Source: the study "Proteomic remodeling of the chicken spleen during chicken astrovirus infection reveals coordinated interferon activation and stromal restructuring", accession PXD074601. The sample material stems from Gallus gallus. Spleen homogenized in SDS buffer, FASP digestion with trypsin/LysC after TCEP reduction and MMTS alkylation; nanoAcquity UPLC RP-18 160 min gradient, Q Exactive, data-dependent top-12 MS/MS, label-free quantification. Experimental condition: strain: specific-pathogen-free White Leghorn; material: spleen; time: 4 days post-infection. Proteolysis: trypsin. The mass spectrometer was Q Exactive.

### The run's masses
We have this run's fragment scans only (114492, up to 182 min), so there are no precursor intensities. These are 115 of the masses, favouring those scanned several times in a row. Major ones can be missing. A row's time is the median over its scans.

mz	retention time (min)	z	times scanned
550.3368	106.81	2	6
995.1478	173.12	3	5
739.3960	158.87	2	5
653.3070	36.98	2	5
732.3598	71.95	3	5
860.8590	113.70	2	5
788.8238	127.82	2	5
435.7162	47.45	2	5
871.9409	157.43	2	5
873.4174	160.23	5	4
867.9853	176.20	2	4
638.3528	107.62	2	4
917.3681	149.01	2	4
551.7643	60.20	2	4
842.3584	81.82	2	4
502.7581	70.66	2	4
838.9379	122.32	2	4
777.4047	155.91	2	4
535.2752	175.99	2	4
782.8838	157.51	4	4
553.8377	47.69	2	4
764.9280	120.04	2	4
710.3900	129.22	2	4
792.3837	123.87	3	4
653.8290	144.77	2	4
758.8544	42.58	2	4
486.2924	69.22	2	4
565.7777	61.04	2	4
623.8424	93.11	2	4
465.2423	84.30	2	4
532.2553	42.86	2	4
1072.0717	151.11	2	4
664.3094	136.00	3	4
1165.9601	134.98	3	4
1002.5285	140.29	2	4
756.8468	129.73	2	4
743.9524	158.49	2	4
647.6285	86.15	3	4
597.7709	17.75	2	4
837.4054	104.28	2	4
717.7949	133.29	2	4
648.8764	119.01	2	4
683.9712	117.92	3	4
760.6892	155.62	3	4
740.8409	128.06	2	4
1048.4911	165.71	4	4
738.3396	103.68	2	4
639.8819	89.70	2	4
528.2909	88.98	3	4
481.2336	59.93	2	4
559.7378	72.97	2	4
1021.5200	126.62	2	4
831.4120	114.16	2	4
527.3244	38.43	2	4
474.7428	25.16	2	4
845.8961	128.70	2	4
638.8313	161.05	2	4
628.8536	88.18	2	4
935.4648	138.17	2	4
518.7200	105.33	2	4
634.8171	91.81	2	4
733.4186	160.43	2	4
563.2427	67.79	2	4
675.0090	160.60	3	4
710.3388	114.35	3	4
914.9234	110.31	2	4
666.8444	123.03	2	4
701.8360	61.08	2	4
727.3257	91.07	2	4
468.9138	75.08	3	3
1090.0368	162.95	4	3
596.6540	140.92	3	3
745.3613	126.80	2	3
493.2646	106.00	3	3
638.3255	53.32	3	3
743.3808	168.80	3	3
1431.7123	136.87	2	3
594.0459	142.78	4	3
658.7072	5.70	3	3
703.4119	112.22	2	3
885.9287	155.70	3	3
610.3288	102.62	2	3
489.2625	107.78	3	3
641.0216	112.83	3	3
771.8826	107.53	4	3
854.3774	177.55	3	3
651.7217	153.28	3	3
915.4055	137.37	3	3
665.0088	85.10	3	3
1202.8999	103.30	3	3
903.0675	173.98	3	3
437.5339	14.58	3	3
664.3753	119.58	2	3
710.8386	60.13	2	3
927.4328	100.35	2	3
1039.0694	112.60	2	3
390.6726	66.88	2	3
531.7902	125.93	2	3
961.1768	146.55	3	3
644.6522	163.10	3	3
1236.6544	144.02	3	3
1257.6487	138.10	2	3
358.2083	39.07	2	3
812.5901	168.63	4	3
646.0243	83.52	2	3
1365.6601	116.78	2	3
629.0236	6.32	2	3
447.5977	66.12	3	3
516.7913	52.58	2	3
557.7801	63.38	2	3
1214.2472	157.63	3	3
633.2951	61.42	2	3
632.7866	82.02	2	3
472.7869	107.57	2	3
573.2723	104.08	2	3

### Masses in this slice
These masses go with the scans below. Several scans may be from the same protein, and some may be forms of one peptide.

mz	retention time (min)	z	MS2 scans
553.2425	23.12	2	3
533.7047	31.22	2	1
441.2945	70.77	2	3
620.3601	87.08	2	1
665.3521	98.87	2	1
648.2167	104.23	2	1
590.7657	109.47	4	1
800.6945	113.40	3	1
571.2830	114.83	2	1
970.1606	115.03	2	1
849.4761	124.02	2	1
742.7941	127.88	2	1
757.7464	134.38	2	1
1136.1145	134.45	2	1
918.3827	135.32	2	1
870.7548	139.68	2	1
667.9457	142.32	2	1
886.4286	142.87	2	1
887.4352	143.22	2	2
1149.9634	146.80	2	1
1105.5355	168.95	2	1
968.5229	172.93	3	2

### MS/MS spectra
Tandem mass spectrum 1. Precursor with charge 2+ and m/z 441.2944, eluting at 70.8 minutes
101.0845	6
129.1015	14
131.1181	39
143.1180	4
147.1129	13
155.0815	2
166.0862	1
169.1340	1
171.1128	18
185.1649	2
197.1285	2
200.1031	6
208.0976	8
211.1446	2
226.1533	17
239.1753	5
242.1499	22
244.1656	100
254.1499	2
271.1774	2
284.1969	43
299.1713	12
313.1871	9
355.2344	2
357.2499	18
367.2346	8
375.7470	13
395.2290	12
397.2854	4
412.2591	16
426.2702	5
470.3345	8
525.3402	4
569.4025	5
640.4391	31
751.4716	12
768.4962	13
First choice: AAVALVLPK (confidence 99%)
Assigned peaks:
101.0845	6 none
129.1015	14 y1-18
131.1181	39 none
143.1180	4 int AV-28
147.1129	13 y1
155.0815	2 none
166.0862	1 none
169.1340	1 none
171.1128	18 int AV
185.1649	2 none
197.1285	2 none
200.1031	6 none
208.0976	8 none
211.1446	2 int LP
226.1533	17 y2-18
239.1753	5 none
242.1499	22 b3
244.1656	100 y2
254.1499	2 none
271.1774	2 none
284.1969	43 int VAL
299.1713	12 none
313.1871	9 b4
355.2344	2 int AVAL
357.2499	18 y3
367.2346	8 none
375.7470	13 none
395.2290	12 none
397.2854	4 none
412.2591	16 none
426.2702	5 b5
470.3345	8 none
525.3402	4 b6
569.4025	5 y5
640.4391	31 y6
751.4716	12 none
768.4962	13 none

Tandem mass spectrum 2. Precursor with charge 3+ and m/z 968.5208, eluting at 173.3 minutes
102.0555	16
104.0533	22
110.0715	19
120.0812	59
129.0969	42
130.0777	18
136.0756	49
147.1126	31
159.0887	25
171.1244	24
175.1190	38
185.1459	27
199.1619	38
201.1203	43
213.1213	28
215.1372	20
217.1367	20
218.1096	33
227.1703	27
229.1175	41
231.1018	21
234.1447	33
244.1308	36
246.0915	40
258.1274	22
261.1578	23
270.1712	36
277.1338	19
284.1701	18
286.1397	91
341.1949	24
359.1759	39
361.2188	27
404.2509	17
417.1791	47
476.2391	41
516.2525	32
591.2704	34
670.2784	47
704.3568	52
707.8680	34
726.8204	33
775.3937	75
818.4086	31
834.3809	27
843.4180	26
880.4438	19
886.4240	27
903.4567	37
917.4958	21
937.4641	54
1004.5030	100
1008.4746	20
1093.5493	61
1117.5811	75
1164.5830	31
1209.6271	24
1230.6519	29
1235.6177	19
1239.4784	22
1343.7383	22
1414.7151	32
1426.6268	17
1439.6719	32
First choice: DLGMVVDLIFLNTELLLTQALDDVSR (confidence 99%)
Assigned peaks:
102.0555	16 immonium E
104.0533	22 immonium M
110.0715	19 none
120.0812	59 immonium F
129.0969	42 none
130.0777	18 none
136.0756	49 none
147.1126	31 none
159.0887	25 none
171.1244	24 none
175.1190	38 y1
185.1459	27 none
199.1619	38 none
201.1203	43 a2
213.1213	28 none
215.1372	20 int LT
217.1367	20 none
218.1096	33 none
227.1703	27 none
229.1175	41 b2
231.1018	21 none
234.1447	33 none
244.1308	36 none
246.0915	40 none
258.1274	22 none
261.1578	23 int IF
270.1712	36 none
277.1338	19 none
284.1701	18 none
286.1397	91 b3
341.1949	24 none
359.1759	39 none
361.2188	27 y3
404.2509	17 none
417.1791	47 b4
476.2391	41 y4
516.2525	32 b5
591.2704	34 y5
670.2784	47 none
704.3568	52 y6
707.8680	34 none
726.8204	33 none
775.3937	75 y7
818.4086	31 none
834.3809	27 none
843.4180	26 b8
880.4438	19 none
886.4240	27 y8-17
903.4567	37 y8
917.4958	21 none
937.4641	54 none
1004.5030	100 y9
1008.4746	20 none
1093.5493	61 none
1117.5811	75 y10
1164.5830	31 none
1209.6271	24 none
1230.6519	29 y11
1235.6177	19 none
1239.4784	22 none
1343.7383	22 y12
1414.7151	32 b13-17
1426.6268	17 none
1439.6719	32 none

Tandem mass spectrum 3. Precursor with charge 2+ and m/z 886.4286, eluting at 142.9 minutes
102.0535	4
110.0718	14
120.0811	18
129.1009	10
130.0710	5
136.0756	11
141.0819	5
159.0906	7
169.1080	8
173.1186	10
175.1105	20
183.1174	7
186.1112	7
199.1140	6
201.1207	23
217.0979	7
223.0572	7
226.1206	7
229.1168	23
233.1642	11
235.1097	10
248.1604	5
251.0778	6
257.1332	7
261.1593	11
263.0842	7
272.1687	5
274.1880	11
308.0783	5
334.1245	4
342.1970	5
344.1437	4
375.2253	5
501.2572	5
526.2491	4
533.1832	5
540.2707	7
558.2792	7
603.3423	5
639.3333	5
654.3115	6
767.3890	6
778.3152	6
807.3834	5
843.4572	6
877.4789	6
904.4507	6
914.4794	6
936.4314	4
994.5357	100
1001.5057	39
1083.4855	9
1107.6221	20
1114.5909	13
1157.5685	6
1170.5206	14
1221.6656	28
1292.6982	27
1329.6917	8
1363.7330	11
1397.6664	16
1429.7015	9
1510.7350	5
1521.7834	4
First choice: TC(mmts)GTAANLPFFTVEVR (confidence 99%)
Assigned peaks:
102.0535	4 immonium E
110.0718	14 none
120.0811	18 immonium F
129.1009	10 none
130.0710	5 none
136.0756	11 none
141.0819	5 none
159.0906	7 none
169.1080	8 none
173.1186	10 none
175.1105	20 none
183.1174	7 none
186.1112	7 none
199.1140	6 none
201.1207	23 none
217.0979	7 none
223.0572	7 a2
226.1206	7 none
229.1168	23 none
233.1642	11 none
235.1097	10 none
248.1604	5 none
251.0778	6 none
257.1332	7 none
261.1593	11 none
263.0842	7 none
272.1687	5 none
274.1880	11 y2
308.0783	5 b3
334.1245	4 none
342.1970	5 none
344.1437	4 none
375.2253	5 none
501.2572	5 none
526.2491	4 none
533.1832	5 b6-18
540.2707	7 none
558.2792	7 none
603.3423	5 y5
639.3333	5 none
654.3115	6 none
767.3890	6 none
778.3152	6 b8
807.3834	5 none
843.4572	6 none
877.4789	6 none
904.4507	6 none
914.4794	6 none
936.4314	4 none
994.5357	100 y8
1001.5057	39 none
1083.4855	9 none
1107.6221	20 y9
1114.5909	13 none
1157.5685	6 none
1170.5206	14 none
1221.6656	28 y10
1292.6982	27 y11
1329.6917	8 none
1363.7330	11 y12
1397.6664	16 none
1429.7015	9 none
1510.7350	5 none
1521.7834	4 y14
Likely interfering peptide: DLLDTVLPHLYNETK (2+, m/z 885.97): b2 229.12, y2 248.16, b5 558.28, y5 654.31, y6 767.39, y7 904.45, y8 1001.51, y9 1114.59

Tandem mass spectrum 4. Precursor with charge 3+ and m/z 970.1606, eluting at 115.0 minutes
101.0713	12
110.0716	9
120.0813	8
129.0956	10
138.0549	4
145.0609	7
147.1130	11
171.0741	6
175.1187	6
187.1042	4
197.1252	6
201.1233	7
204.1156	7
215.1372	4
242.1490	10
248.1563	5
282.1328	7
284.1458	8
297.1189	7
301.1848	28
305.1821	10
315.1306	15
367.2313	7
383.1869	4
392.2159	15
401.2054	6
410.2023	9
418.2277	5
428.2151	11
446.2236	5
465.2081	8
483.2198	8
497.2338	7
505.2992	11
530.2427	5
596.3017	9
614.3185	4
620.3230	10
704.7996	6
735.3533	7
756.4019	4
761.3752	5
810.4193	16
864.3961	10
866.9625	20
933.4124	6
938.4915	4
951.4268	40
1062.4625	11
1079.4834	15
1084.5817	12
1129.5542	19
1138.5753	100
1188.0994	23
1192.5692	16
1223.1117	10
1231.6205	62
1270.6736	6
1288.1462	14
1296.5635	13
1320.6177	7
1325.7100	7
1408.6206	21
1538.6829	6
First choice: SGSTLSVPLRPYESLQLQSEDDLSGTK isolated at M+1 (confidence 99%)
Assigned peaks:
101.0713	12 immonium Q
110.0716	9 none
120.0813	8 none
129.0956	10 none
138.0549	4 none
145.0609	7 b2
147.1130	11 y1
171.0741	6 none
175.1187	6 none
187.1042	4 none
197.1252	6 none
201.1233	7 int LS
204.1156	7 none
215.1372	4 int TL
242.1490	10 int LQ
248.1563	5 y2
282.1328	7 none
284.1458	8 none
297.1189	7 none
301.1848	28 none
305.1821	10 y3
315.1306	15 b4-18
367.2313	7 none
383.1869	4 none
392.2159	15 y4
401.2054	6 none
410.2023	9 none
418.2277	5 a5
428.2151	11 b5-18
446.2236	5 b5
465.2081	8 none
483.2198	8 none
497.2338	7 none
505.2992	11 y5
530.2427	5 none
596.3017	9 none
614.3185	4 b7-18
620.3230	10 y6
704.7996	6 none
735.3533	7 y7
756.4019	4 int PLRPYE
761.3752	5 none
810.4193	16 none
864.3961	10 y8
866.9625	20 none
933.4124	6 y9-18
938.4915	4 none
951.4268	40 y9
1062.4625	11 y10-17
1079.4834	15 y10
1084.5817	12 none
1129.5542	19 y20-18^2+
1138.5753	100 y20^2+
1188.0994	23 y21^2+
1192.5692	16 y11
1223.1117	10 y22-17^2+
1231.6205	62 y22^2+
1270.6736	6 none
1288.1462	14 none
1296.5635	13 none
1320.6177	7 y12
1325.7100	7 none
1408.6206	21 none
1538.6829	6 none

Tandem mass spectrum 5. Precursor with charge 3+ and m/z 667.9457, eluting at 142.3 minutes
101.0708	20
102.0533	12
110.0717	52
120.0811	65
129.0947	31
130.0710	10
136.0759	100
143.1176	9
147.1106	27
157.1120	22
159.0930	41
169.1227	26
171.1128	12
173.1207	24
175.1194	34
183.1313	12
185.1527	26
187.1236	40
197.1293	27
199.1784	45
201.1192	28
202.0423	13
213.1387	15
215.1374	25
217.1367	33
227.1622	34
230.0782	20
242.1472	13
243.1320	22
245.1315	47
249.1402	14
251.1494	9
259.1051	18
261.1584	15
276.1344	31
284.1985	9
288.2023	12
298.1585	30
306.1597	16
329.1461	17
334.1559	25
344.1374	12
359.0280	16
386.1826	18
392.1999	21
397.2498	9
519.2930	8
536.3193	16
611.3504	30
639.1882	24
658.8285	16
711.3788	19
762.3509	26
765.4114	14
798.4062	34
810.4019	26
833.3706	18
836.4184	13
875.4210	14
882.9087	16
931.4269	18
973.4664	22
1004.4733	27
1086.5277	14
First choice: no peptide assigned

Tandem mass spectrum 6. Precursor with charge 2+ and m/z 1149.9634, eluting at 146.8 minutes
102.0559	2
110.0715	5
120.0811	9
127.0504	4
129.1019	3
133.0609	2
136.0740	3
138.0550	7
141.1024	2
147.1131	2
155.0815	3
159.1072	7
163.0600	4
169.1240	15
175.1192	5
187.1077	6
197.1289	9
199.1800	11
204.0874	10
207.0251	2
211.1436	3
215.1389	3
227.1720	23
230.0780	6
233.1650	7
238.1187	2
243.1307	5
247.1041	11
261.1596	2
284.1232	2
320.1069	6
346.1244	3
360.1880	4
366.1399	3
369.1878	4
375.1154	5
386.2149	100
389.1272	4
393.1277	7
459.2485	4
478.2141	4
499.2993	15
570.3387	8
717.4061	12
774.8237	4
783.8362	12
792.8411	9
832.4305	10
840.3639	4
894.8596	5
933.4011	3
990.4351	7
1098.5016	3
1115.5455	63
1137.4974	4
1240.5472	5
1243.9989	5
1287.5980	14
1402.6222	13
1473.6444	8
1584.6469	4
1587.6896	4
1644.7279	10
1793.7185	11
First choice: SVC(mmts)GLC(mmts)GNADGDPADDFALPGGR (confidence 99%)
Assigned peaks:
102.0559	2 none
110.0715	5 none
120.0811	9 immonium F
127.0504	4 none
129.1019	3 none
133.0609	2 none
136.0740	3 none
138.0550	7 none
141.1024	2 none
147.1131	2 none
155.0815	3 int PG
159.1072	7 none
163.0600	4 none
169.1240	15 none
175.1192	5 y1
187.1077	6 b2
197.1289	9 none
199.1800	11 none
204.0874	10 none
207.0251	2 int C(mmts)G
211.1436	3 int LP
215.1389	3 none
227.1720	23 none
230.0780	6 none
233.1650	7 none
238.1187	2 none
243.1307	5 none
247.1041	11 none
261.1596	2 none
284.1232	2 int DPA
320.1069	6 none
346.1244	3 none
360.1880	4 none
366.1399	3 none
369.1878	4 y4-17
375.1154	5 b4-18
386.2149	100 y4
389.1272	4 none
393.1277	7 b4
459.2485	4 none
478.2141	4 none
499.2993	15 y5
570.3387	8 y6
717.4061	12 y7
774.8237	4 none
783.8362	12 none
792.8411	9 none
832.4305	10 y8
840.3639	4 none
894.8596	5 none
933.4011	3 none
990.4351	7 none
1098.5016	3 none
1115.5455	63 y11
1137.4974	4 none
1240.5472	5 none
1243.9989	5 none
1287.5980	14 y13
1402.6222	13 y14
1473.6444	8 none
1584.6469	4 none
1587.6896	4 y16
1644.7279	10 y17
1793.7185	11 y18

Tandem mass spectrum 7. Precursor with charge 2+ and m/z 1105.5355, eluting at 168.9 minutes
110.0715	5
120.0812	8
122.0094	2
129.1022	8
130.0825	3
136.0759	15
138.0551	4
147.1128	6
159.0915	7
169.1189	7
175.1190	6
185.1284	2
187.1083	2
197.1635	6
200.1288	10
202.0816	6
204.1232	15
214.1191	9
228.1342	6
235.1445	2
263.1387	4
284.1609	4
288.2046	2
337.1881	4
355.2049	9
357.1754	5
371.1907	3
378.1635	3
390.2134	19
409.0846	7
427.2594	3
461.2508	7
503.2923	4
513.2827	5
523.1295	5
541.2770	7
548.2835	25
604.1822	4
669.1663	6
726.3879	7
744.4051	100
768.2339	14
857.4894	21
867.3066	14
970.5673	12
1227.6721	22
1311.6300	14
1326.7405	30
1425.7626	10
First choice: VNSGC(mmts)DYVVEQLLPVSAWGK (confidence 99%)
Assigned peaks:
110.0715	5 none
120.0812	8 none
122.0094	2 none
129.1022	8 y1-18
130.0825	3 none
136.0759	15 immonium Y
138.0551	4 none
147.1128	6 y1
159.0915	7 immonium W
169.1189	7 none
175.1190	6 none
185.1284	2 none
187.1083	2 y2-17
197.1635	6 none
200.1288	10 none
202.0816	6 int NS
204.1232	15 none
214.1191	9 b2
228.1342	6 none
235.1445	2 int YV-28
263.1387	4 int YV
284.1609	4 int PVS
288.2046	2 none
337.1881	4 none
355.2049	9 none
357.1754	5 int VEQ
371.1907	3 int EQL
378.1635	3 int DYV
390.2134	19 y3
409.0846	7 int SGC(mmts)D
427.2594	3 none
461.2508	7 y4
503.2923	4 none
513.2827	5 none
523.1295	5 none
541.2770	7 int PVSAW
548.2835	25 y5
604.1822	4 b6-18
669.1663	6 none
726.3879	7 y7-18
744.4051	100 y7
768.2339	14 b7-17
857.4894	21 y8
867.3066	14 b8-17
970.5673	12 y9
1227.6721	22 y11
1311.6300	14 none
1326.7405	30 y12
1425.7626	10 none

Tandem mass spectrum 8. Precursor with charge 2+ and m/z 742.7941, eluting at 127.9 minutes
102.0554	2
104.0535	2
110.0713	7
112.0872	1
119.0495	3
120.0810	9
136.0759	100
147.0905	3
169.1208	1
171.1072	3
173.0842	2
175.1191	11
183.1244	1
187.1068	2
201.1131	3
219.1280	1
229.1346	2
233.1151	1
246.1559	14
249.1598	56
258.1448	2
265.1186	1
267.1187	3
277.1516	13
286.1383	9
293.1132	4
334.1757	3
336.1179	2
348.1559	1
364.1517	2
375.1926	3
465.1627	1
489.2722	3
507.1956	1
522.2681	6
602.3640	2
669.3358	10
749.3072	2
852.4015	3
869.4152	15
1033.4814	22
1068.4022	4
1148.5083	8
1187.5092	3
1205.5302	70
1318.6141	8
First choice: DGIMGC(mmts)INQNPC(mmts)K (confidence 50%)
Assigned peaks:
102.0554	2 none
104.0535	2 immonium M
110.0713	7 none
112.0872	1 none
119.0495	3 none
120.0810	9 none
136.0759	100 none
147.0905	3 none
169.1208	1 none
171.1072	3 none
173.0842	2 none
175.1191	11 none
183.1244	1 none
187.1068	2 none
201.1131	3 none
219.1280	1 none
229.1346	2 none
233.1151	1 none
246.1559	14 none
249.1598	56 none
258.1448	2 a3
265.1186	1 none
267.1187	3 none
277.1516	13 none
286.1383	9 b3
293.1132	4 none
334.1757	3 none
336.1179	2 none
348.1559	1 none
364.1517	2 none
375.1926	3 none
465.1627	1 none
489.2722	3 none
507.1956	1 y4
522.2681	6 none
602.3640	2 none
669.3358	10 none
749.3072	2 y6
852.4015	3 none
869.4152	15 none
1033.4814	22 none
1068.4022	4 y9
1148.5083	8 none
1187.5092	3 none
1205.5302	70 none
1318.6141	8 none

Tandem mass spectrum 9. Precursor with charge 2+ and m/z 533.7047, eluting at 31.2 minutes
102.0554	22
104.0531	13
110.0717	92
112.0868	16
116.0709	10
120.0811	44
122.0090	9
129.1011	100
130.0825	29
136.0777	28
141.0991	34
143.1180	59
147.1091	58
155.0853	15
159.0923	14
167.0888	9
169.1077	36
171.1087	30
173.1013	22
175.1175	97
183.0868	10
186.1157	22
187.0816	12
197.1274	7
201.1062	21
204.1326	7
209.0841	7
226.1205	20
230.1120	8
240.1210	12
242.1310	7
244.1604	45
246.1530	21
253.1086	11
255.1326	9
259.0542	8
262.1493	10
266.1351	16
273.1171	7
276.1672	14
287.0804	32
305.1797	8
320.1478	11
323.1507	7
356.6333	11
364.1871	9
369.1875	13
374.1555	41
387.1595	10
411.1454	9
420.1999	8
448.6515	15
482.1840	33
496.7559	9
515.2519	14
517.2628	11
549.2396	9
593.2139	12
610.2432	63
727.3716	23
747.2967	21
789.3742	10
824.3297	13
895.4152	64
First choice: AVC(mmts)HQASC(mmts)R (confidence 99%)
Assigned peaks:
102.0554	22 none
104.0531	13 none
110.0717	92 immonium H
112.0868	16 immonium R-17
116.0709	10 none
120.0811	44 none
122.0090	9 none
129.1011	100 none
130.0825	29 none
136.0777	28 none
141.0991	34 none
143.1180	59 a2
147.1091	58 none
155.0853	15 none
159.0923	14 none
167.0888	9 none
169.1077	36 none
171.1087	30 none
173.1013	22 none
175.1175	97 y1
183.0868	10 none
186.1157	22 none
187.0816	12 none
197.1274	7 none
201.1062	21 none
204.1326	7 none
209.0841	7 none
226.1205	20 none
230.1120	8 none
240.1210	12 none
242.1310	7 none
244.1604	45 none
246.1530	21 none
253.1086	11 none
255.1326	9 none
259.0542	8 none
262.1493	10 none
266.1351	16 none
273.1171	7 none
276.1672	14 none
287.0804	32 none
305.1797	8 none
320.1478	11 none
323.1507	7 none
356.6333	11 none
364.1871	9 none
369.1875	13 none
374.1555	41 y6^2+
387.1595	10 none
411.1454	9 y3
420.1999	8 none
448.6515	15 y7^2+
482.1840	33 y4
496.7559	9 none
515.2519	14 none
517.2628	11 none
549.2396	9 none
593.2139	12 y5-17
610.2432	63 y5
727.3716	23 none
747.2967	21 y6
789.3742	10 none
824.3297	13 none
895.4152	64 none

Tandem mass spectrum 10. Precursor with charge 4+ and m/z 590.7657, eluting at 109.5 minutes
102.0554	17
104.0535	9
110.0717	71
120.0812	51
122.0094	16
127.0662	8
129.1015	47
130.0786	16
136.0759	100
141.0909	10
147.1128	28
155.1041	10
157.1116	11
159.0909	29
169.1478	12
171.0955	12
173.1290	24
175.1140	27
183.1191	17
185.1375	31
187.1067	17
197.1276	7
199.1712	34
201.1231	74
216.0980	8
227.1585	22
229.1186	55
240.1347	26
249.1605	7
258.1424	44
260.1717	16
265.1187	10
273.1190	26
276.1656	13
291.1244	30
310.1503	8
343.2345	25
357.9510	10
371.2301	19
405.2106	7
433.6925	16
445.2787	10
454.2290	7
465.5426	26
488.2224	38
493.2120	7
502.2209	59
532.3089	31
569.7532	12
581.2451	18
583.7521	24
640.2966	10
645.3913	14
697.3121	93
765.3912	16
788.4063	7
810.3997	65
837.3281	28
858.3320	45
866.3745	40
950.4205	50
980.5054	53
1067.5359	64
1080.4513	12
First choice: RGHDDLGDHYLDC(mmts)GDLSNALK (confidence 99%)
Assigned peaks:
102.0554	17 none
104.0535	9 none
110.0717	71 immonium H
120.0812	51 none
122.0094	16 none
127.0662	8 none
129.1015	47 y1-18
130.0786	16 none
136.0759	100 immonium Y
141.0909	10 none
147.1128	28 y1
155.1041	10 none
157.1116	11 none
159.0909	29 none
169.1478	12 none
171.0955	12 none
173.1290	24 none
175.1140	27 none
183.1191	17 none
185.1375	31 none
187.1067	17 none
197.1276	7 none
199.1712	34 none
201.1231	74 none
216.0980	8 none
227.1585	22 none
229.1186	55 none
240.1347	26 none
249.1605	7 none
258.1424	44 y5-17^2+
260.1717	16 none
265.1187	10 none
273.1190	26 int SNA
276.1656	13 none
291.1244	30 b5^2+
310.1503	8 none
343.2345	25 none
357.9510	10 none
371.2301	19 none
405.2106	7 none
433.6925	16 b8^2+
445.2787	10 y4
454.2290	7 none
465.5426	26 b12^3+
488.2224	38 none
493.2120	7 b9-18^2+
502.2209	59 b9^2+
532.3089	31 y5
569.7532	12 none
581.2451	18 b5
583.7521	24 b10^2+
640.2966	10 b11^2+
645.3913	14 y6
697.3121	93 none
765.3912	16 none
788.4063	7 none
810.3997	65 none
837.3281	28 none
858.3320	45 b15^2+
866.3745	40 b8
950.4205	50 none
980.5054	53 none
1067.5359	64 none
1080.4513	12 none
Likely interfering peptide: ISGLIYEETR (2+, m/z 590.81): b2 201.12, y2 276.17, b4 371.23, y3 405.21, y5 697.31, y6 810.40, y8 980.51, y9 1067.54

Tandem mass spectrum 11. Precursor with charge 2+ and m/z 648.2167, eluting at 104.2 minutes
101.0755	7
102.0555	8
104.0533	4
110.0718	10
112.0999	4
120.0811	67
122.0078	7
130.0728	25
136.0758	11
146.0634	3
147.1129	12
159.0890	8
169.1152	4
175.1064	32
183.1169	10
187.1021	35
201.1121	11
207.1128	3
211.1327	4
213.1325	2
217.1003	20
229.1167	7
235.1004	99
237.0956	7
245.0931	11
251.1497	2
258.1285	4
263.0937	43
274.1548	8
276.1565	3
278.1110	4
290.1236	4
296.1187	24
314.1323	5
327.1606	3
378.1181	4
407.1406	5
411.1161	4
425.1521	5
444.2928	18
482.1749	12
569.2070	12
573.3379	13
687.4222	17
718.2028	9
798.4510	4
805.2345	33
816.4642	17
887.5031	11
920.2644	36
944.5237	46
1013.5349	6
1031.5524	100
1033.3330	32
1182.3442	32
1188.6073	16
First choice: IC(mmts)LDSC(mmts)SGEC(mmts)K (confidence 99%)
Assigned peaks:
101.0755	7 none
102.0555	8 immonium E
104.0533	4 none
110.0718	10 none
112.0999	4 none
120.0811	67 none
122.0078	7 none
130.0728	25 none
136.0758	11 none
146.0634	3 none
147.1129	12 y1
159.0890	8 none
169.1152	4 none
175.1064	32 none
183.1169	10 none
187.1021	35 none
201.1121	11 none
207.1128	3 none
211.1327	4 none
213.1325	2 none
217.1003	20 none
229.1167	7 none
235.1004	99 none
237.0956	7 none
245.0931	11 none
251.1497	2 none
258.1285	4 none
263.0937	43 none
274.1548	8 none
276.1565	3 none
278.1110	4 none
290.1236	4 none
296.1187	24 none
314.1323	5 none
327.1606	3 none
378.1181	4 int C(mmts)LD
407.1406	5 y3-18
411.1161	4 none
425.1521	5 y3
444.2928	18 none
482.1749	12 y4
569.2070	12 y5
573.3379	13 none
687.4222	17 none
718.2028	9 y6
798.4510	4 none
805.2345	33 y7
816.4642	17 none
887.5031	11 none
920.2644	36 y8
944.5237	46 none
1013.5349	6 none
1031.5524	100 none
1033.3330	32 none
1182.3442	32 y10
1188.6073	16 none

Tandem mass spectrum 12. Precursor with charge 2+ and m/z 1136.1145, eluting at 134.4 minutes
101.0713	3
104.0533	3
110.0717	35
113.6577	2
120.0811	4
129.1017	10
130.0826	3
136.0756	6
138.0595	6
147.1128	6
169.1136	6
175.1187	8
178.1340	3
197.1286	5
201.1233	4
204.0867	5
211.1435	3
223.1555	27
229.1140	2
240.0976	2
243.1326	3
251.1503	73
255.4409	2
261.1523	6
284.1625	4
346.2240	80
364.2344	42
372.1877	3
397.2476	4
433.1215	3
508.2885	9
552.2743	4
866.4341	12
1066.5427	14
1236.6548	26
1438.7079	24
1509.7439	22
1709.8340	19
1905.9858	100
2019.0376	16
First choice: HLLPVSLASDAVTVTQEGIYR isolated at M+2 (confidence 90%)
Assigned peaks:
101.0713	3 immonium Q
104.0533	3 none
110.0717	35 immonium H
113.6577	2 none
120.0811	4 none
129.1017	10 none
130.0826	3 none
136.0756	6 immonium Y
138.0595	6 none
147.1128	6 none
169.1136	6 none
175.1187	8 y1
178.1340	3 none
197.1286	5 int PV
201.1233	4 int SL
204.0867	5 none
211.1435	3 int LP
223.1555	27 a2
229.1140	2 none
240.0976	2 none
243.1326	3 none
251.1503	73 b2
255.4409	2 none
261.1523	6 none
284.1625	4 none
346.2240	80 b3-18
364.2344	42 b3
372.1877	3 none
397.2476	4 none
433.1215	3 none
508.2885	9 y4
552.2743	4 none
866.4341	12 y7
1066.5427	14 y9
1236.6548	26 y11
1438.7079	24 y13
1509.7439	22 y14
1709.8340	19 none
1905.9858	100 y18
2019.0376	16 y19

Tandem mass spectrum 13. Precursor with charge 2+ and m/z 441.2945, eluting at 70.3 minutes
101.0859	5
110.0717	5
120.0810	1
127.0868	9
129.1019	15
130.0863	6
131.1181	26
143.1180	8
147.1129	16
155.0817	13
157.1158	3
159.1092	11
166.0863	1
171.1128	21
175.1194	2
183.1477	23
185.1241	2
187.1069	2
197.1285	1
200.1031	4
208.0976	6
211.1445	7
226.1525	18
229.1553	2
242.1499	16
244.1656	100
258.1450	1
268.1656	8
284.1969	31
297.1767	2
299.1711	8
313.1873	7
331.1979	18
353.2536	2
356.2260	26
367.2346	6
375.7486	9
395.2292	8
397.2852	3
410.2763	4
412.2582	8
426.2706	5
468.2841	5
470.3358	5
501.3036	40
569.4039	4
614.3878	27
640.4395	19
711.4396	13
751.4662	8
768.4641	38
Same precursor as scan 1. The peaks in common include scan 1's b3, b4, b5, y1, y2, y5 and y6.
First choice: AAVALVLPK (confidence 99%)
Assigned peaks:
101.0859	5 none
110.0717	5 none
120.0810	1 none
127.0868	9 none
129.1019	15 y1-18
130.0863	6 y1-17
131.1181	26 none
143.1180	8 none
147.1129	16 y1
155.0817	13 none
157.1158	3 none
159.1092	11 none
166.0863	1 none
171.1128	21 none
175.1194	2 none
183.1477	23 none
185.1241	2 none
187.1069	2 none
197.1285	1 none
200.1031	4 none
208.0976	6 none
211.1445	7 none
226.1525	18 none
229.1553	2 none
242.1499	16 b3
244.1656	100 y2
258.1450	1 none
268.1656	8 none
284.1969	31 int VAL
297.1767	2 none
299.1711	8 none
313.1873	7 b4
331.1979	18 none
353.2536	2 none
356.2260	26 none
367.2346	6 none
375.7486	9 none
395.2292	8 none
397.2852	3 none
410.2763	4 none
412.2582	8 none
426.2706	5 b5
468.2841	5 none
470.3358	5 none
501.3036	40 none
569.4039	4 y5
614.3878	27 none
640.4395	19 y6
711.4396	13 none
751.4662	8 none
768.4641	38 none

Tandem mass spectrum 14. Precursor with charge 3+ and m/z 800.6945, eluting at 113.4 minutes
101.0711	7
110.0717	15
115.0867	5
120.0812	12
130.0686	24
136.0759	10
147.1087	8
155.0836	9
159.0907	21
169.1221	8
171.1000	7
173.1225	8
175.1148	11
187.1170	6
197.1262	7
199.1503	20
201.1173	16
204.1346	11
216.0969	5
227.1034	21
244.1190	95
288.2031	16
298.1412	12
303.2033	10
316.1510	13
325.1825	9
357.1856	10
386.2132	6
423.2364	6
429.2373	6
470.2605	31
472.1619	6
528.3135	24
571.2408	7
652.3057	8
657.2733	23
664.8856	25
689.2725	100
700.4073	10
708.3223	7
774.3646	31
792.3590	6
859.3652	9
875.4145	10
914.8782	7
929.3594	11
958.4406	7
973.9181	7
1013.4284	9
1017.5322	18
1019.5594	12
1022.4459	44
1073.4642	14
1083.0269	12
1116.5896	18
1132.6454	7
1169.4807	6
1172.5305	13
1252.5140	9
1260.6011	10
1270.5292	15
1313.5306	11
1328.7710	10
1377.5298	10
First choice: WGIPTQGC(mmts)NHGSQLTPC(mmts)PQVGK (confidence 90%)
Assigned peaks:
101.0711	7 immonium Q
110.0717	15 immonium H
115.0867	5 none
120.0812	12 none
130.0686	24 none
136.0759	10 none
147.1087	8 none
155.0836	9 none
159.0907	21 immonium W
169.1221	8 none
171.1000	7 none
173.1225	8 none
175.1148	11 none
187.1170	6 none
197.1262	7 none
199.1503	20 none
201.1173	16 none
204.1346	11 y2
216.0969	5 none
227.1034	21 none
244.1190	95 none
288.2031	16 none
298.1412	12 none
303.2033	10 y3
316.1510	13 none
325.1825	9 none
357.1856	10 b3
386.2132	6 none
423.2364	6 none
429.2373	6 none
470.2605	31 none
472.1619	6 none
528.3135	24 y5
571.2408	7 none
652.3057	8 none
657.2733	23 none
664.8856	25 none
689.2725	100 none
700.4073	10 none
708.3223	7 none
774.3646	31 y7
792.3590	6 none
859.3652	9 y16^2+
875.4145	10 y8
914.8782	7 y17-17^2+
929.3594	11 none
958.4406	7 none
973.9181	7 y18^2+
1013.4284	9 y19-18^2+
1017.5322	18 none
1019.5594	12 none
1022.4459	44 y19^2+
1073.4642	14 none
1083.0269	12 none
1116.5896	18 none
1132.6454	7 none
1169.4807	6 none
1172.5305	13 none
1252.5140	9 none
1260.6011	10 y12
1270.5292	15 none
1313.5306	11 none
1328.7710	10 none
1377.5298	10 none

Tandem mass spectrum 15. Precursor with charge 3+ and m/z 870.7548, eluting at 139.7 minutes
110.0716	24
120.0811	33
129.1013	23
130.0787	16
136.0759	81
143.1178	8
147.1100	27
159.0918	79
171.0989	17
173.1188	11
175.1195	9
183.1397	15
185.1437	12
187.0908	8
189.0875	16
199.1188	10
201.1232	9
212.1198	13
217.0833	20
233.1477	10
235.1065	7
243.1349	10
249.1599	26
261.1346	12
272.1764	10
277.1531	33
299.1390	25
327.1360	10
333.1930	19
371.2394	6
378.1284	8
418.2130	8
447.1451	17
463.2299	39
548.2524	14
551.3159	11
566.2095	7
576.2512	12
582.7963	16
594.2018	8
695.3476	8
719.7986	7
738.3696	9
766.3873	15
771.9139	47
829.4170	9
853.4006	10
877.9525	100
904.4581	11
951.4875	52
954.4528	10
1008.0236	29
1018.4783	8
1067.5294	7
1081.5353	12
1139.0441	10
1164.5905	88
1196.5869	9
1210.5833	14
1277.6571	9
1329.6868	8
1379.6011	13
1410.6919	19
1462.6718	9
First choice: SEDDFLFPDGRPAPNAIAFGSAWK isolated at M+2 (confidence 90%)
Assigned peaks:
110.0716	24 none
120.0811	33 immonium F
129.1013	23 y1-18
130.0787	16 none
136.0759	81 none
143.1178	8 none
147.1100	27 y1
159.0918	79 immonium W
171.0989	17 none
173.1188	11 none
175.1195	9 none
183.1397	15 none
185.1437	12 none
187.0908	8 none
189.0875	16 a2
199.1188	10 none
201.1232	9 none
212.1198	13 none
217.0833	20 b2
233.1477	10 none
235.1065	7 none
243.1349	10 none
249.1599	26 none
261.1346	12 none
272.1764	10 none
277.1531	33 none
299.1390	25 none
327.1360	10 none
333.1930	19 y2
371.2394	6 none
378.1284	8 int DDF
418.2130	8 none
447.1451	17 none
463.2299	39 none
548.2524	14 none
551.3159	11 none
566.2095	7 a5
576.2512	12 none
582.7963	16 none
594.2018	8 b5
695.3476	8 y6
719.7986	7 none
738.3696	9 none
766.3873	15 y7
771.9139	47 y15^2+
829.4170	9 y16^2+
853.4006	10 none
877.9525	100 y17^2+
904.4581	11 none
951.4875	52 y18^2+
954.4528	10 none
1008.0236	29 y19^2+
1018.4783	8 none
1067.5294	7 none
1081.5353	12 none
1139.0441	10 none
1164.5905	88 none
1196.5869	9 y22^2+
1210.5833	14 none
1277.6571	9 none
1329.6868	8 y13
1379.6011	13 none
1410.6919	19 none
1462.6718	9 none

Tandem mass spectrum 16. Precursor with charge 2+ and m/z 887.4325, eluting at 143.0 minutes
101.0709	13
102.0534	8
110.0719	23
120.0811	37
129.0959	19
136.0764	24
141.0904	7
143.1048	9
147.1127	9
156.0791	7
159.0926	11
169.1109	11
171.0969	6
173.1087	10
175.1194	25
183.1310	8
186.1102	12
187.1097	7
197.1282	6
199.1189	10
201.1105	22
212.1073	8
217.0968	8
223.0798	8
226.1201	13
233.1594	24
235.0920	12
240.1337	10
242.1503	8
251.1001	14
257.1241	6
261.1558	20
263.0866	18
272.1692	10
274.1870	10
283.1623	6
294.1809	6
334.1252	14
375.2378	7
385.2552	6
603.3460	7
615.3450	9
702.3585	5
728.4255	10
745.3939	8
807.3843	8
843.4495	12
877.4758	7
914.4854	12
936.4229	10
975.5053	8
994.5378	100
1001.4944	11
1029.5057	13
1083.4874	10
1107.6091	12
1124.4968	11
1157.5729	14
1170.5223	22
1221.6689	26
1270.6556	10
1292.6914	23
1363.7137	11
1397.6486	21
First choice: TC(mmts)GTAANLPFFTVEVR isolated at M+2 (confidence 99%)
Assigned peaks:
101.0709	13 none
102.0534	8 immonium E
110.0719	23 none
120.0811	37 immonium F
129.0959	19 none
136.0764	24 none
141.0904	7 none
143.1048	9 none
147.1127	9 none
156.0791	7 none
159.0926	11 none
169.1109	11 none
171.0969	6 none
173.1087	10 none
175.1194	25 y1
183.1310	8 none
186.1102	12 none
187.1097	7 none
197.1282	6 none
199.1189	10 none
201.1105	22 none
212.1073	8 none
217.0968	8 none
223.0798	8 none
226.1201	13 none
233.1594	24 none
235.0920	12 none
240.1337	10 none
242.1503	8 none
251.1001	14 none
257.1241	6 int AAN
261.1558	20 none
263.0866	18 none
272.1692	10 none
274.1870	10 y2
283.1623	6 none
294.1809	6 none
334.1252	14 none
375.2378	7 none
385.2552	6 none
603.3460	7 y5
615.3450	9 none
702.3585	5 none
728.4255	10 none
745.3939	8 none
807.3843	8 none
843.4495	12 none
877.4758	7 none
914.4854	12 none
936.4229	10 none
975.5053	8 none
994.5378	100 y8
1001.4944	11 none
1029.5057	13 none
1083.4874	10 none
1107.6091	12 y9
1124.4968	11 none
1157.5729	14 none
1170.5223	22 none
1221.6689	26 y10
1270.6556	10 none
1292.6914	23 y11
1363.7137	11 y12
1397.6486	21 none

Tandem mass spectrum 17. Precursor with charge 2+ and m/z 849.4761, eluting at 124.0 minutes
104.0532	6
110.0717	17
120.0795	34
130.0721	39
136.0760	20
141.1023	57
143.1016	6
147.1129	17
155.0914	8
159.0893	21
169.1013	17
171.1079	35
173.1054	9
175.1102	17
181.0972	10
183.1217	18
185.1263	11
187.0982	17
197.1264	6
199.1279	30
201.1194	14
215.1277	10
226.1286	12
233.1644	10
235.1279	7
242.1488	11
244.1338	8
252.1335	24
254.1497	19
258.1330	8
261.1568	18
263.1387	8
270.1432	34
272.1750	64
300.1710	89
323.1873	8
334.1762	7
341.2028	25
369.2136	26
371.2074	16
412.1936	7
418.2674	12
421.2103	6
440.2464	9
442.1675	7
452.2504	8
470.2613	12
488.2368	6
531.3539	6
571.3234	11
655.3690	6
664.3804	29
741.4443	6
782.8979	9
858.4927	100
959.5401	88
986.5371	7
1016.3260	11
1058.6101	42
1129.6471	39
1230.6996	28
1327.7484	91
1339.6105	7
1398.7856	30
First choice: IWAPTAVTPTELTGLK (confidence 99%)
Assigned peaks:
104.0532	6 none
110.0717	17 none
120.0795	34 none
130.0721	39 none
136.0760	20 none
141.1023	57 none
143.1016	6 none
147.1129	17 y1
155.0914	8 none
159.0893	21 immonium W
169.1013	17 none
171.1079	35 none
173.1054	9 none
175.1102	17 none
181.0972	10 none
183.1217	18 none
185.1263	11 none
187.0982	17 none
197.1264	6 none
199.1279	30 none
201.1194	14 none
215.1277	10 none
226.1286	12 none
233.1644	10 none
235.1279	7 none
242.1488	11 none
244.1338	8 none
252.1335	24 int APT-18
254.1497	19 none
258.1330	8 none
261.1568	18 none
263.1387	8 none
270.1432	34 int APT
272.1750	64 a2
300.1710	89 b2
323.1873	8 none
334.1762	7 none
341.2028	25 none
369.2136	26 int PTAV
371.2074	16 b3
412.1936	7 none
418.2674	12 y4
421.2103	6 none
440.2464	9 none
442.1675	7 none
452.2504	8 none
470.2613	12 int PTAVT
488.2368	6 none
531.3539	6 y5
571.3234	11 none
655.3690	6 y13-18^2+
664.3804	29 y13^2+
741.4443	6 none
782.8979	9 none
858.4927	100 y8
959.5401	88 y9
986.5371	7 none
1016.3260	11 none
1058.6101	42 y10
1129.6471	39 y11
1230.6996	28 y12
1327.7484	91 y13
1339.6105	7 none
1398.7856	30 y14

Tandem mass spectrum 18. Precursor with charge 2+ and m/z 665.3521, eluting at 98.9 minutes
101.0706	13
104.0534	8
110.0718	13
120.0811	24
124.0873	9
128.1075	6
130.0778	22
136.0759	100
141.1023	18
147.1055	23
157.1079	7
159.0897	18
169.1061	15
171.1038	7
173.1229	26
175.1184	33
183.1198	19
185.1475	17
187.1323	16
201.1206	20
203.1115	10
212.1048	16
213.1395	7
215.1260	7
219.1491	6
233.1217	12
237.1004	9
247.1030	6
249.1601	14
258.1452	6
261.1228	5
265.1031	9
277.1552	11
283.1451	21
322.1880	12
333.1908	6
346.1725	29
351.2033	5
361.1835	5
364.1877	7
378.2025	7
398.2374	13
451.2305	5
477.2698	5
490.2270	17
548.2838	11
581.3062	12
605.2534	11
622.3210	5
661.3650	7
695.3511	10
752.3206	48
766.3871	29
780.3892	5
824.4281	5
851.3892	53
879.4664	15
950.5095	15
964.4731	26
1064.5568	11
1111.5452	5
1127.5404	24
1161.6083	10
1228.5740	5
First choice: PAPNAIAFGSAWK (confidence 99%)
Assigned peaks:
101.0706	13 none
104.0534	8 none
110.0718	13 none
120.0811	24 immonium F
124.0873	9 none
128.1075	6 none
130.0778	22 none
136.0759	100 none
141.1023	18 a2
147.1055	23 none
157.1079	7 none
159.0897	18 immonium W
169.1061	15 none
171.1038	7 none
173.1229	26 none
175.1184	33 none
183.1198	19 none
185.1475	17 none
187.1323	16 none
201.1206	20 none
203.1115	10 none
212.1048	16 none
213.1395	7 none
215.1260	7 none
219.1491	6 none
233.1217	12 none
237.1004	9 none
247.1030	6 none
249.1601	14 none
258.1452	6 none
261.1228	5 none
265.1031	9 none
277.1552	11 none
283.1451	21 none
322.1880	12 none
333.1908	6 y2
346.1725	29 none
351.2033	5 none
361.1835	5 none
364.1877	7 none
378.2025	7 none
398.2374	13 none
451.2305	5 b5
477.2698	5 none
490.2270	17 none
548.2838	11 y5
581.3062	12 y11^2+
605.2534	11 none
622.3210	5 none
661.3650	7 none
695.3511	10 y6
752.3206	48 none
766.3871	29 y7
780.3892	5 none
824.4281	5 none
851.3892	53 none
879.4664	15 y8
950.5095	15 y9
964.4731	26 none
1064.5568	11 y10
1111.5452	5 none
1127.5404	24 none
1161.6083	10 y11
1228.5740	5 none

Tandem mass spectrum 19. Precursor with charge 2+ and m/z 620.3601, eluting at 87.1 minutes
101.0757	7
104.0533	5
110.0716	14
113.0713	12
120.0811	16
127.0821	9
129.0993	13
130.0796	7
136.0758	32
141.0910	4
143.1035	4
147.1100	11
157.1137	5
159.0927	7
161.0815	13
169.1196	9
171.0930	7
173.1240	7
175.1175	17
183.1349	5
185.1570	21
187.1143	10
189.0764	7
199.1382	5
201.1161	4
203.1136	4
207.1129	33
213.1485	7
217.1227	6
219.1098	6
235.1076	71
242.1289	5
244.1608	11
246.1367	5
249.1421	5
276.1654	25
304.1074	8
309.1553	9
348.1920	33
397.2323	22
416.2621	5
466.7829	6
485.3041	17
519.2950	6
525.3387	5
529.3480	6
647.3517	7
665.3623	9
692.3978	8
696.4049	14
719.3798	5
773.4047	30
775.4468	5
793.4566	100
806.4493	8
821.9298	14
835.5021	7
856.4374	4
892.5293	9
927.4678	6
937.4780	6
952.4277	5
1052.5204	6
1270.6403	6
First choice: AYIVPPNPLQK (confidence 99%)
Assigned peaks:
101.0757	7 none
104.0533	5 none
110.0716	14 none
113.0713	12 none
120.0811	16 none
127.0821	9 none
129.0993	13 none
130.0796	7 none
136.0758	32 immonium Y
141.0910	4 none
143.1035	4 none
147.1100	11 none
157.1137	5 none
159.0927	7 none
161.0815	13 none
169.1196	9 none
171.0930	7 none
173.1240	7 none
175.1175	17 none
183.1349	5 none
185.1570	21 none
187.1143	10 none
189.0764	7 none
199.1382	5 none
201.1161	4 none
203.1136	4 none
207.1129	33 a2
213.1485	7 none
217.1227	6 none
219.1098	6 none
235.1076	71 b2
242.1289	5 none
244.1608	11 none
246.1367	5 none
249.1421	5 none
276.1654	25 none
304.1074	8 none
309.1553	9 int PPN
348.1920	33 b3
397.2323	22 y7^2+
416.2621	5 none
466.7829	6 none
485.3041	17 y4
519.2950	6 int PPNPL
525.3387	5 none
529.3480	6 none
647.3517	7 int PPNPLQ
665.3623	9 none
692.3978	8 none
696.4049	14 y6
719.3798	5 none
773.4047	30 none
775.4468	5 none
793.4566	100 y7
806.4493	8 none
821.9298	14 none
835.5021	7 none
856.4374	4 none
892.5293	9 y8
927.4678	6 none
937.4780	6 none
952.4277	5 none
1052.5204	6 none
1270.6403	6 none

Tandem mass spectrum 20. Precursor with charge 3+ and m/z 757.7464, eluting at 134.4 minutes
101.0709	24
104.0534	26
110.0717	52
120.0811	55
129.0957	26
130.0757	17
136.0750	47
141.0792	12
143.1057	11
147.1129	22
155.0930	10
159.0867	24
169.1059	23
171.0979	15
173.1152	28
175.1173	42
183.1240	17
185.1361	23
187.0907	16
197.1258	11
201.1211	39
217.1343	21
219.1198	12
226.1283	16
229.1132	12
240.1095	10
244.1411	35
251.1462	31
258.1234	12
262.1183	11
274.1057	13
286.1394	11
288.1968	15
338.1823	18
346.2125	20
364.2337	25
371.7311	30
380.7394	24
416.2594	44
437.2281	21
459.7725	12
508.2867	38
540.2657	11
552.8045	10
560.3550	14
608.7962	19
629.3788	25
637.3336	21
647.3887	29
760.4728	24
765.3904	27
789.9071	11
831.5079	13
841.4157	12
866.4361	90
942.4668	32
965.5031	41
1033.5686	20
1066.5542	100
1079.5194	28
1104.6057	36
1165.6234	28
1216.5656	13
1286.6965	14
First choice: HLLPVSLASDAVTVTQEGIYR isolated at M+2 (confidence 99%)
Assigned peaks:
101.0709	24 immonium Q
104.0534	26 none
110.0717	52 immonium H
120.0811	55 none
129.0957	26 none
130.0757	17 none
136.0750	47 immonium Y
141.0792	12 none
143.1057	11 none
147.1129	22 none
155.0930	10 none
159.0867	24 none
169.1059	23 none
171.0979	15 none
173.1152	28 none
175.1173	42 y1
183.1240	17 none
185.1361	23 none
187.0907	16 none
197.1258	11 none
201.1211	39 none
217.1343	21 none
219.1198	12 none
226.1283	16 none
229.1132	12 none
240.1095	10 none
244.1411	35 none
251.1462	31 b2
258.1234	12 none
262.1183	11 none
274.1057	13 int ASD
286.1394	11 int DAV
288.1968	15 none
338.1823	18 y2
346.2125	20 none
364.2337	25 b3
371.7311	30 b7-18^2+
380.7394	24 b7^2+
416.2594	44 b8^2+
437.2281	21 none
459.7725	12 b9^2+
508.2867	38 y4
540.2657	11 none
552.8045	10 b11^2+
560.3550	14 b5
608.7962	19 none
629.3788	25 b6-18
637.3336	21 y5
647.3887	29 b6
760.4728	24 b7
765.3904	27 y6
789.9071	11 none
831.5079	13 b8
841.4157	12 none
866.4361	90 y7
942.4668	32 none
965.5031	41 y8
1033.5686	20 b10
1066.5542	100 y9
1079.5194	28 none
1104.6057	36 b11
1165.6234	28 y10
1216.5656	13 none
1286.6965	14 b13-18

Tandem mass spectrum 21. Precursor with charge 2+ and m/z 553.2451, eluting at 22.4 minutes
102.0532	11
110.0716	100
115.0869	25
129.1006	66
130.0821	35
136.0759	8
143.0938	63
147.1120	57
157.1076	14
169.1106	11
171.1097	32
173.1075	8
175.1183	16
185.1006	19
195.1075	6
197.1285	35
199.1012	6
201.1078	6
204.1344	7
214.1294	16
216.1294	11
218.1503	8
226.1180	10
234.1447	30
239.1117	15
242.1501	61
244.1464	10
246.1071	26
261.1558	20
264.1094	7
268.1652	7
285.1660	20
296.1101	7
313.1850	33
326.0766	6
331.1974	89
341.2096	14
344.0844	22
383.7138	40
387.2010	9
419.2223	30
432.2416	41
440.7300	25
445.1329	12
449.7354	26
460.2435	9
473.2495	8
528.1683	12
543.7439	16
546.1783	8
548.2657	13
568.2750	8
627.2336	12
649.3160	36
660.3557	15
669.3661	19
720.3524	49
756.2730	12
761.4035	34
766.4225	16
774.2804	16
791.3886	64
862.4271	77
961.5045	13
First choice: GC(mmts)HTTVEPSK isolated at M+1 (confidence 99%)
Assigned peaks:
102.0532	11 none
110.0716	100 immonium H
115.0869	25 none
129.1006	66 y1-18
130.0821	35 none
136.0759	8 none
143.0938	63 none
147.1120	57 y1
157.1076	14 none
169.1106	11 none
171.1097	32 none
173.1075	8 none
175.1183	16 none
185.1006	19 none
195.1075	6 none
197.1285	35 none
199.1012	6 none
201.1078	6 none
204.1344	7 none
214.1294	16 none
216.1294	11 none
218.1503	8 none
226.1180	10 none
234.1447	30 y2
239.1117	15 none
242.1501	61 none
244.1464	10 none
246.1071	26 none
261.1558	20 none
264.1094	7 none
268.1652	7 none
285.1660	20 none
296.1101	7 none
313.1850	33 y3-18
326.0766	6 b3-18
331.1974	89 y3
341.2096	14 none
344.0844	22 b3
383.7138	40 none
387.2010	9 none
419.2223	30 none
432.2416	41 none
440.7300	25 y8-18^2+
445.1329	12 b4
449.7354	26 y8^2+
460.2435	9 y4
473.2495	8 none
528.1683	12 b5-18
543.7439	16 prec-18^2+
546.1783	8 b5
548.2657	13 none
568.2750	8 none
627.2336	12 b6-18
649.3160	36 none
660.3557	15 y6
669.3661	19 none
720.3524	49 none
756.2730	12 b7-18
761.4035	34 y7
766.4225	16 none
774.2804	16 none
791.3886	64 none
862.4271	77 none
961.5045	13 none

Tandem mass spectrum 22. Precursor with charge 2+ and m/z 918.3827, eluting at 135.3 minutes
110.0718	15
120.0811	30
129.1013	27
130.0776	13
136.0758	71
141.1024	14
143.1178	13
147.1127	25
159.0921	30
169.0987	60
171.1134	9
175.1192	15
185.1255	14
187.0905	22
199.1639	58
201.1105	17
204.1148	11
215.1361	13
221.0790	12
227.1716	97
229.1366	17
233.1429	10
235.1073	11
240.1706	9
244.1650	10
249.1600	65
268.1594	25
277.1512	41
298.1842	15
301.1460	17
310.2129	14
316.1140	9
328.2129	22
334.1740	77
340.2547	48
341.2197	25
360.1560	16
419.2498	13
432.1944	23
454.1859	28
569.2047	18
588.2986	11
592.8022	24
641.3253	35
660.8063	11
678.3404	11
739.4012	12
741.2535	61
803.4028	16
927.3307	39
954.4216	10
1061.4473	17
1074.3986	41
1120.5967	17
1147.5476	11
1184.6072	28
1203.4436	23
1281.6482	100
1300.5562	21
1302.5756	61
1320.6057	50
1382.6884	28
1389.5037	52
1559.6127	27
First choice: LYGLGEEFWGDDGC(mmts)TK (confidence 99%)
Assigned peaks:
110.0718	15 none
120.0811	30 immonium F
129.1013	27 y1-18
130.0776	13 none
136.0758	71 immonium Y
141.1024	14 none
143.1178	13 none
147.1127	25 y1
159.0921	30 immonium W
169.0987	60 none
171.1134	9 none
175.1192	15 none
185.1255	14 none
187.0905	22 none
199.1639	58 none
201.1105	17 none
204.1148	11 none
215.1361	13 none
221.0790	12 none
227.1716	97 none
229.1366	17 none
233.1429	10 none
235.1073	11 none
240.1706	9 none
244.1650	10 none
249.1600	65 a2
268.1594	25 none
277.1512	41 b2
298.1842	15 none
301.1460	17 none
310.2129	14 none
316.1140	9 int GEE
328.2129	22 none
334.1740	77 b3
340.2547	48 none
341.2197	25 none
360.1560	16 none
419.2498	13 none
432.1944	23 none
454.1859	28 none
569.2047	18 y5
588.2986	11 none
592.8022	24 none
641.3253	35 none
660.8063	11 none
678.3404	11 none
739.4012	12 none
741.2535	61 y7
803.4028	16 none
927.3307	39 y8
954.4216	10 none
1061.4473	17 none
1074.3986	41 y9
1120.5967	17 none
1147.5476	11 none
1184.6072	28 none
1203.4436	23 y10
1281.6482	100 none
1300.5562	21 none
1302.5756	61 none
1320.6057	50 none
1382.6884	28 none
1389.5037	52 y12
1559.6127	27 y14

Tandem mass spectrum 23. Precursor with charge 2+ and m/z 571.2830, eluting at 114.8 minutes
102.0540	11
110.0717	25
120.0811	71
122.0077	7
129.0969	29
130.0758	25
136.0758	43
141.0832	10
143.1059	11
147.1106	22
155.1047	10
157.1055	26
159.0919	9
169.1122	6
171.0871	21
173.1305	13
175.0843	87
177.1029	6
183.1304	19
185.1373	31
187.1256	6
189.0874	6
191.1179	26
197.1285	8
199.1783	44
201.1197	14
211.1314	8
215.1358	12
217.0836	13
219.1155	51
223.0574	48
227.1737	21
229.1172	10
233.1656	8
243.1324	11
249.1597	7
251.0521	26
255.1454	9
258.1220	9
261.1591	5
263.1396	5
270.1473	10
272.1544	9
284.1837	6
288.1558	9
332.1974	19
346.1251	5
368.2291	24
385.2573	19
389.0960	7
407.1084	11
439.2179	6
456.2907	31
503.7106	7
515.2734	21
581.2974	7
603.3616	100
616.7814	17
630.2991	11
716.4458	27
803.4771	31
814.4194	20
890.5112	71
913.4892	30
First choice: TC(mmts)SSIFAPLR isolated at M+1 (confidence 99%)
Assigned peaks:
102.0540	11 none
110.0717	25 none
120.0811	71 immonium F
122.0077	7 none
129.0969	29 none
130.0758	25 none
136.0758	43 none
141.0832	10 none
143.1059	11 none
147.1106	22 none
155.1047	10 none
157.1055	26 none
159.0919	9 none
169.1122	6 none
171.0871	21 none
173.1305	13 none
175.0843	87 none
177.1029	6 none
183.1304	19 none
185.1373	31 none
187.1256	6 none
189.0874	6 none
191.1179	26 none
197.1285	8 none
199.1783	44 none
201.1197	14 none
211.1314	8 none
215.1358	12 none
217.0836	13 none
219.1155	51 none
223.0574	48 a2
227.1737	21 none
229.1172	10 none
233.1656	8 none
243.1324	11 none
249.1597	7 none
251.0521	26 b2
255.1454	9 none
258.1220	9 none
261.1591	5 none
263.1396	5 none
270.1473	10 int SSI-18
272.1544	9 none
284.1837	6 none
288.1558	9 int SSI
332.1974	19 int IFA
346.1251	5 none
368.2291	24 y3-17
385.2573	19 y3
389.0960	7 none
407.1084	11 b4-18
439.2179	6 none
456.2907	31 y4
503.7106	7 none
515.2734	21 none
581.2974	7 none
603.3616	100 y5
616.7814	17 none
630.2991	11 none
716.4458	27 y6
803.4771	31 y7
814.4194	20 none
890.5112	71 y8
913.4892	30 none

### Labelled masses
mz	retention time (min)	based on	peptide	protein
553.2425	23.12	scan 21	GC(mmts)HTTVEPSK isolated at M+1	VWFD domain-containing protein (A0A8V0X6K1)
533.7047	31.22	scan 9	AVC(mmts)HQASC(mmts)R	VWFD domain-containing protein (A0A8V0X6K1)
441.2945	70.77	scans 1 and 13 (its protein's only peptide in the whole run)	AAVALVLPK	IL23R (rests on one peptide)
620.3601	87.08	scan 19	AYIVPPNPLQK	VWFD domain-containing protein (A0A8V0X6K1)
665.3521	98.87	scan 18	PAPNAIAFGSAWK	VWFD domain-containing protein (A0A8V0X6K1)
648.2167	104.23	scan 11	IC(mmts)LDSC(mmts)SGEC(mmts)K	VWFD domain-containing protein (A0A8V0X6K1)
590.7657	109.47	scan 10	RGHDDLGDHYLDC(mmts)GDLSNALK	GPS1
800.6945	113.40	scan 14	WGIPTQGC(mmts)NHGSQLTPC(mmts)PQVGK	VWFD domain-containing protein (A0A8V0X6K1)
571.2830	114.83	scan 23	TC(mmts)SSIFAPLR isolated at M+1	VWFD domain-containing protein (A0A8V0X6K1)
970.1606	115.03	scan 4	SGSTLSVPLRPYESLQLQSEDDLSGTK isolated at M+1	VWFD domain-containing protein (A0A8V0X6K1)
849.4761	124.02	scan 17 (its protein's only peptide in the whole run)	IWAPTAVTPTELTGLK	DCAF8 (rests on one peptide)
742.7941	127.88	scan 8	DGIMGC(mmts)INQNPC(mmts)K (uncertain)	VWFD domain-containing protein (A0A8V0X6K1), if the peptide is right
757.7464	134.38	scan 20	HLLPVSLASDAVTVTQEGIYR isolated at M+2	VWFD domain-containing protein (A0A8V0X6K1)
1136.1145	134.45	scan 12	HLLPVSLASDAVTVTQEGIYR isolated at M+2	VWFD domain-containing protein (A0A8V0X6K1)
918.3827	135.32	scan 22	LYGLGEEFWGDDGC(mmts)TK	VWFD domain-containing protein (A0A8V0X6K1)
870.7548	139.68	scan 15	SEDDFLFPDGRPAPNAIAFGSAWK isolated at M+2	VWFD domain-containing protein (A0A8V0X6K1)
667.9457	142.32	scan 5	unknown	-
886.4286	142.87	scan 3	TC(mmts)GTAANLPFFTVEVR	VWFD domain-containing protein (A0A8V0X6K1)
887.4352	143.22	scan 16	TC(mmts)GTAANLPFFTVEVR isolated at M+2	VWFD domain-containing protein (A0A8V0X6K1)
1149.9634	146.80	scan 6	SVC(mmts)GLC(mmts)GNADGDPADDFALPGGR	VWFD domain-containing protein (A0A8V0X6K1)
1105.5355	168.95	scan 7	VNSGC(mmts)DYVVEQLLPVSAWGK	VWFD domain-containing protein (A0A8V0X6K1)
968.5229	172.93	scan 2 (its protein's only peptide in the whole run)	DLGMVVDLIFLNTELLLTQALDDVSR	NCOA5 (rests on one peptide)

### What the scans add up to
- Scans 3, 4, 6, 7, 9, 11, 12, 14, 15, 16, 18, 19, 20, 21, 22 and 23: 14 peptides of VWFD domain-containing protein (LOC429249, A0A8V0X6K1). These scans cover residues 177-203, 221-251, 485-500, 632-642, 791-806, 817-825, 1055-1064, 1130-1139, 1365-1388, 2157-2179, 2498-2518 and 2573-2594 of its 2964 residues. Scan 8 may belong here too.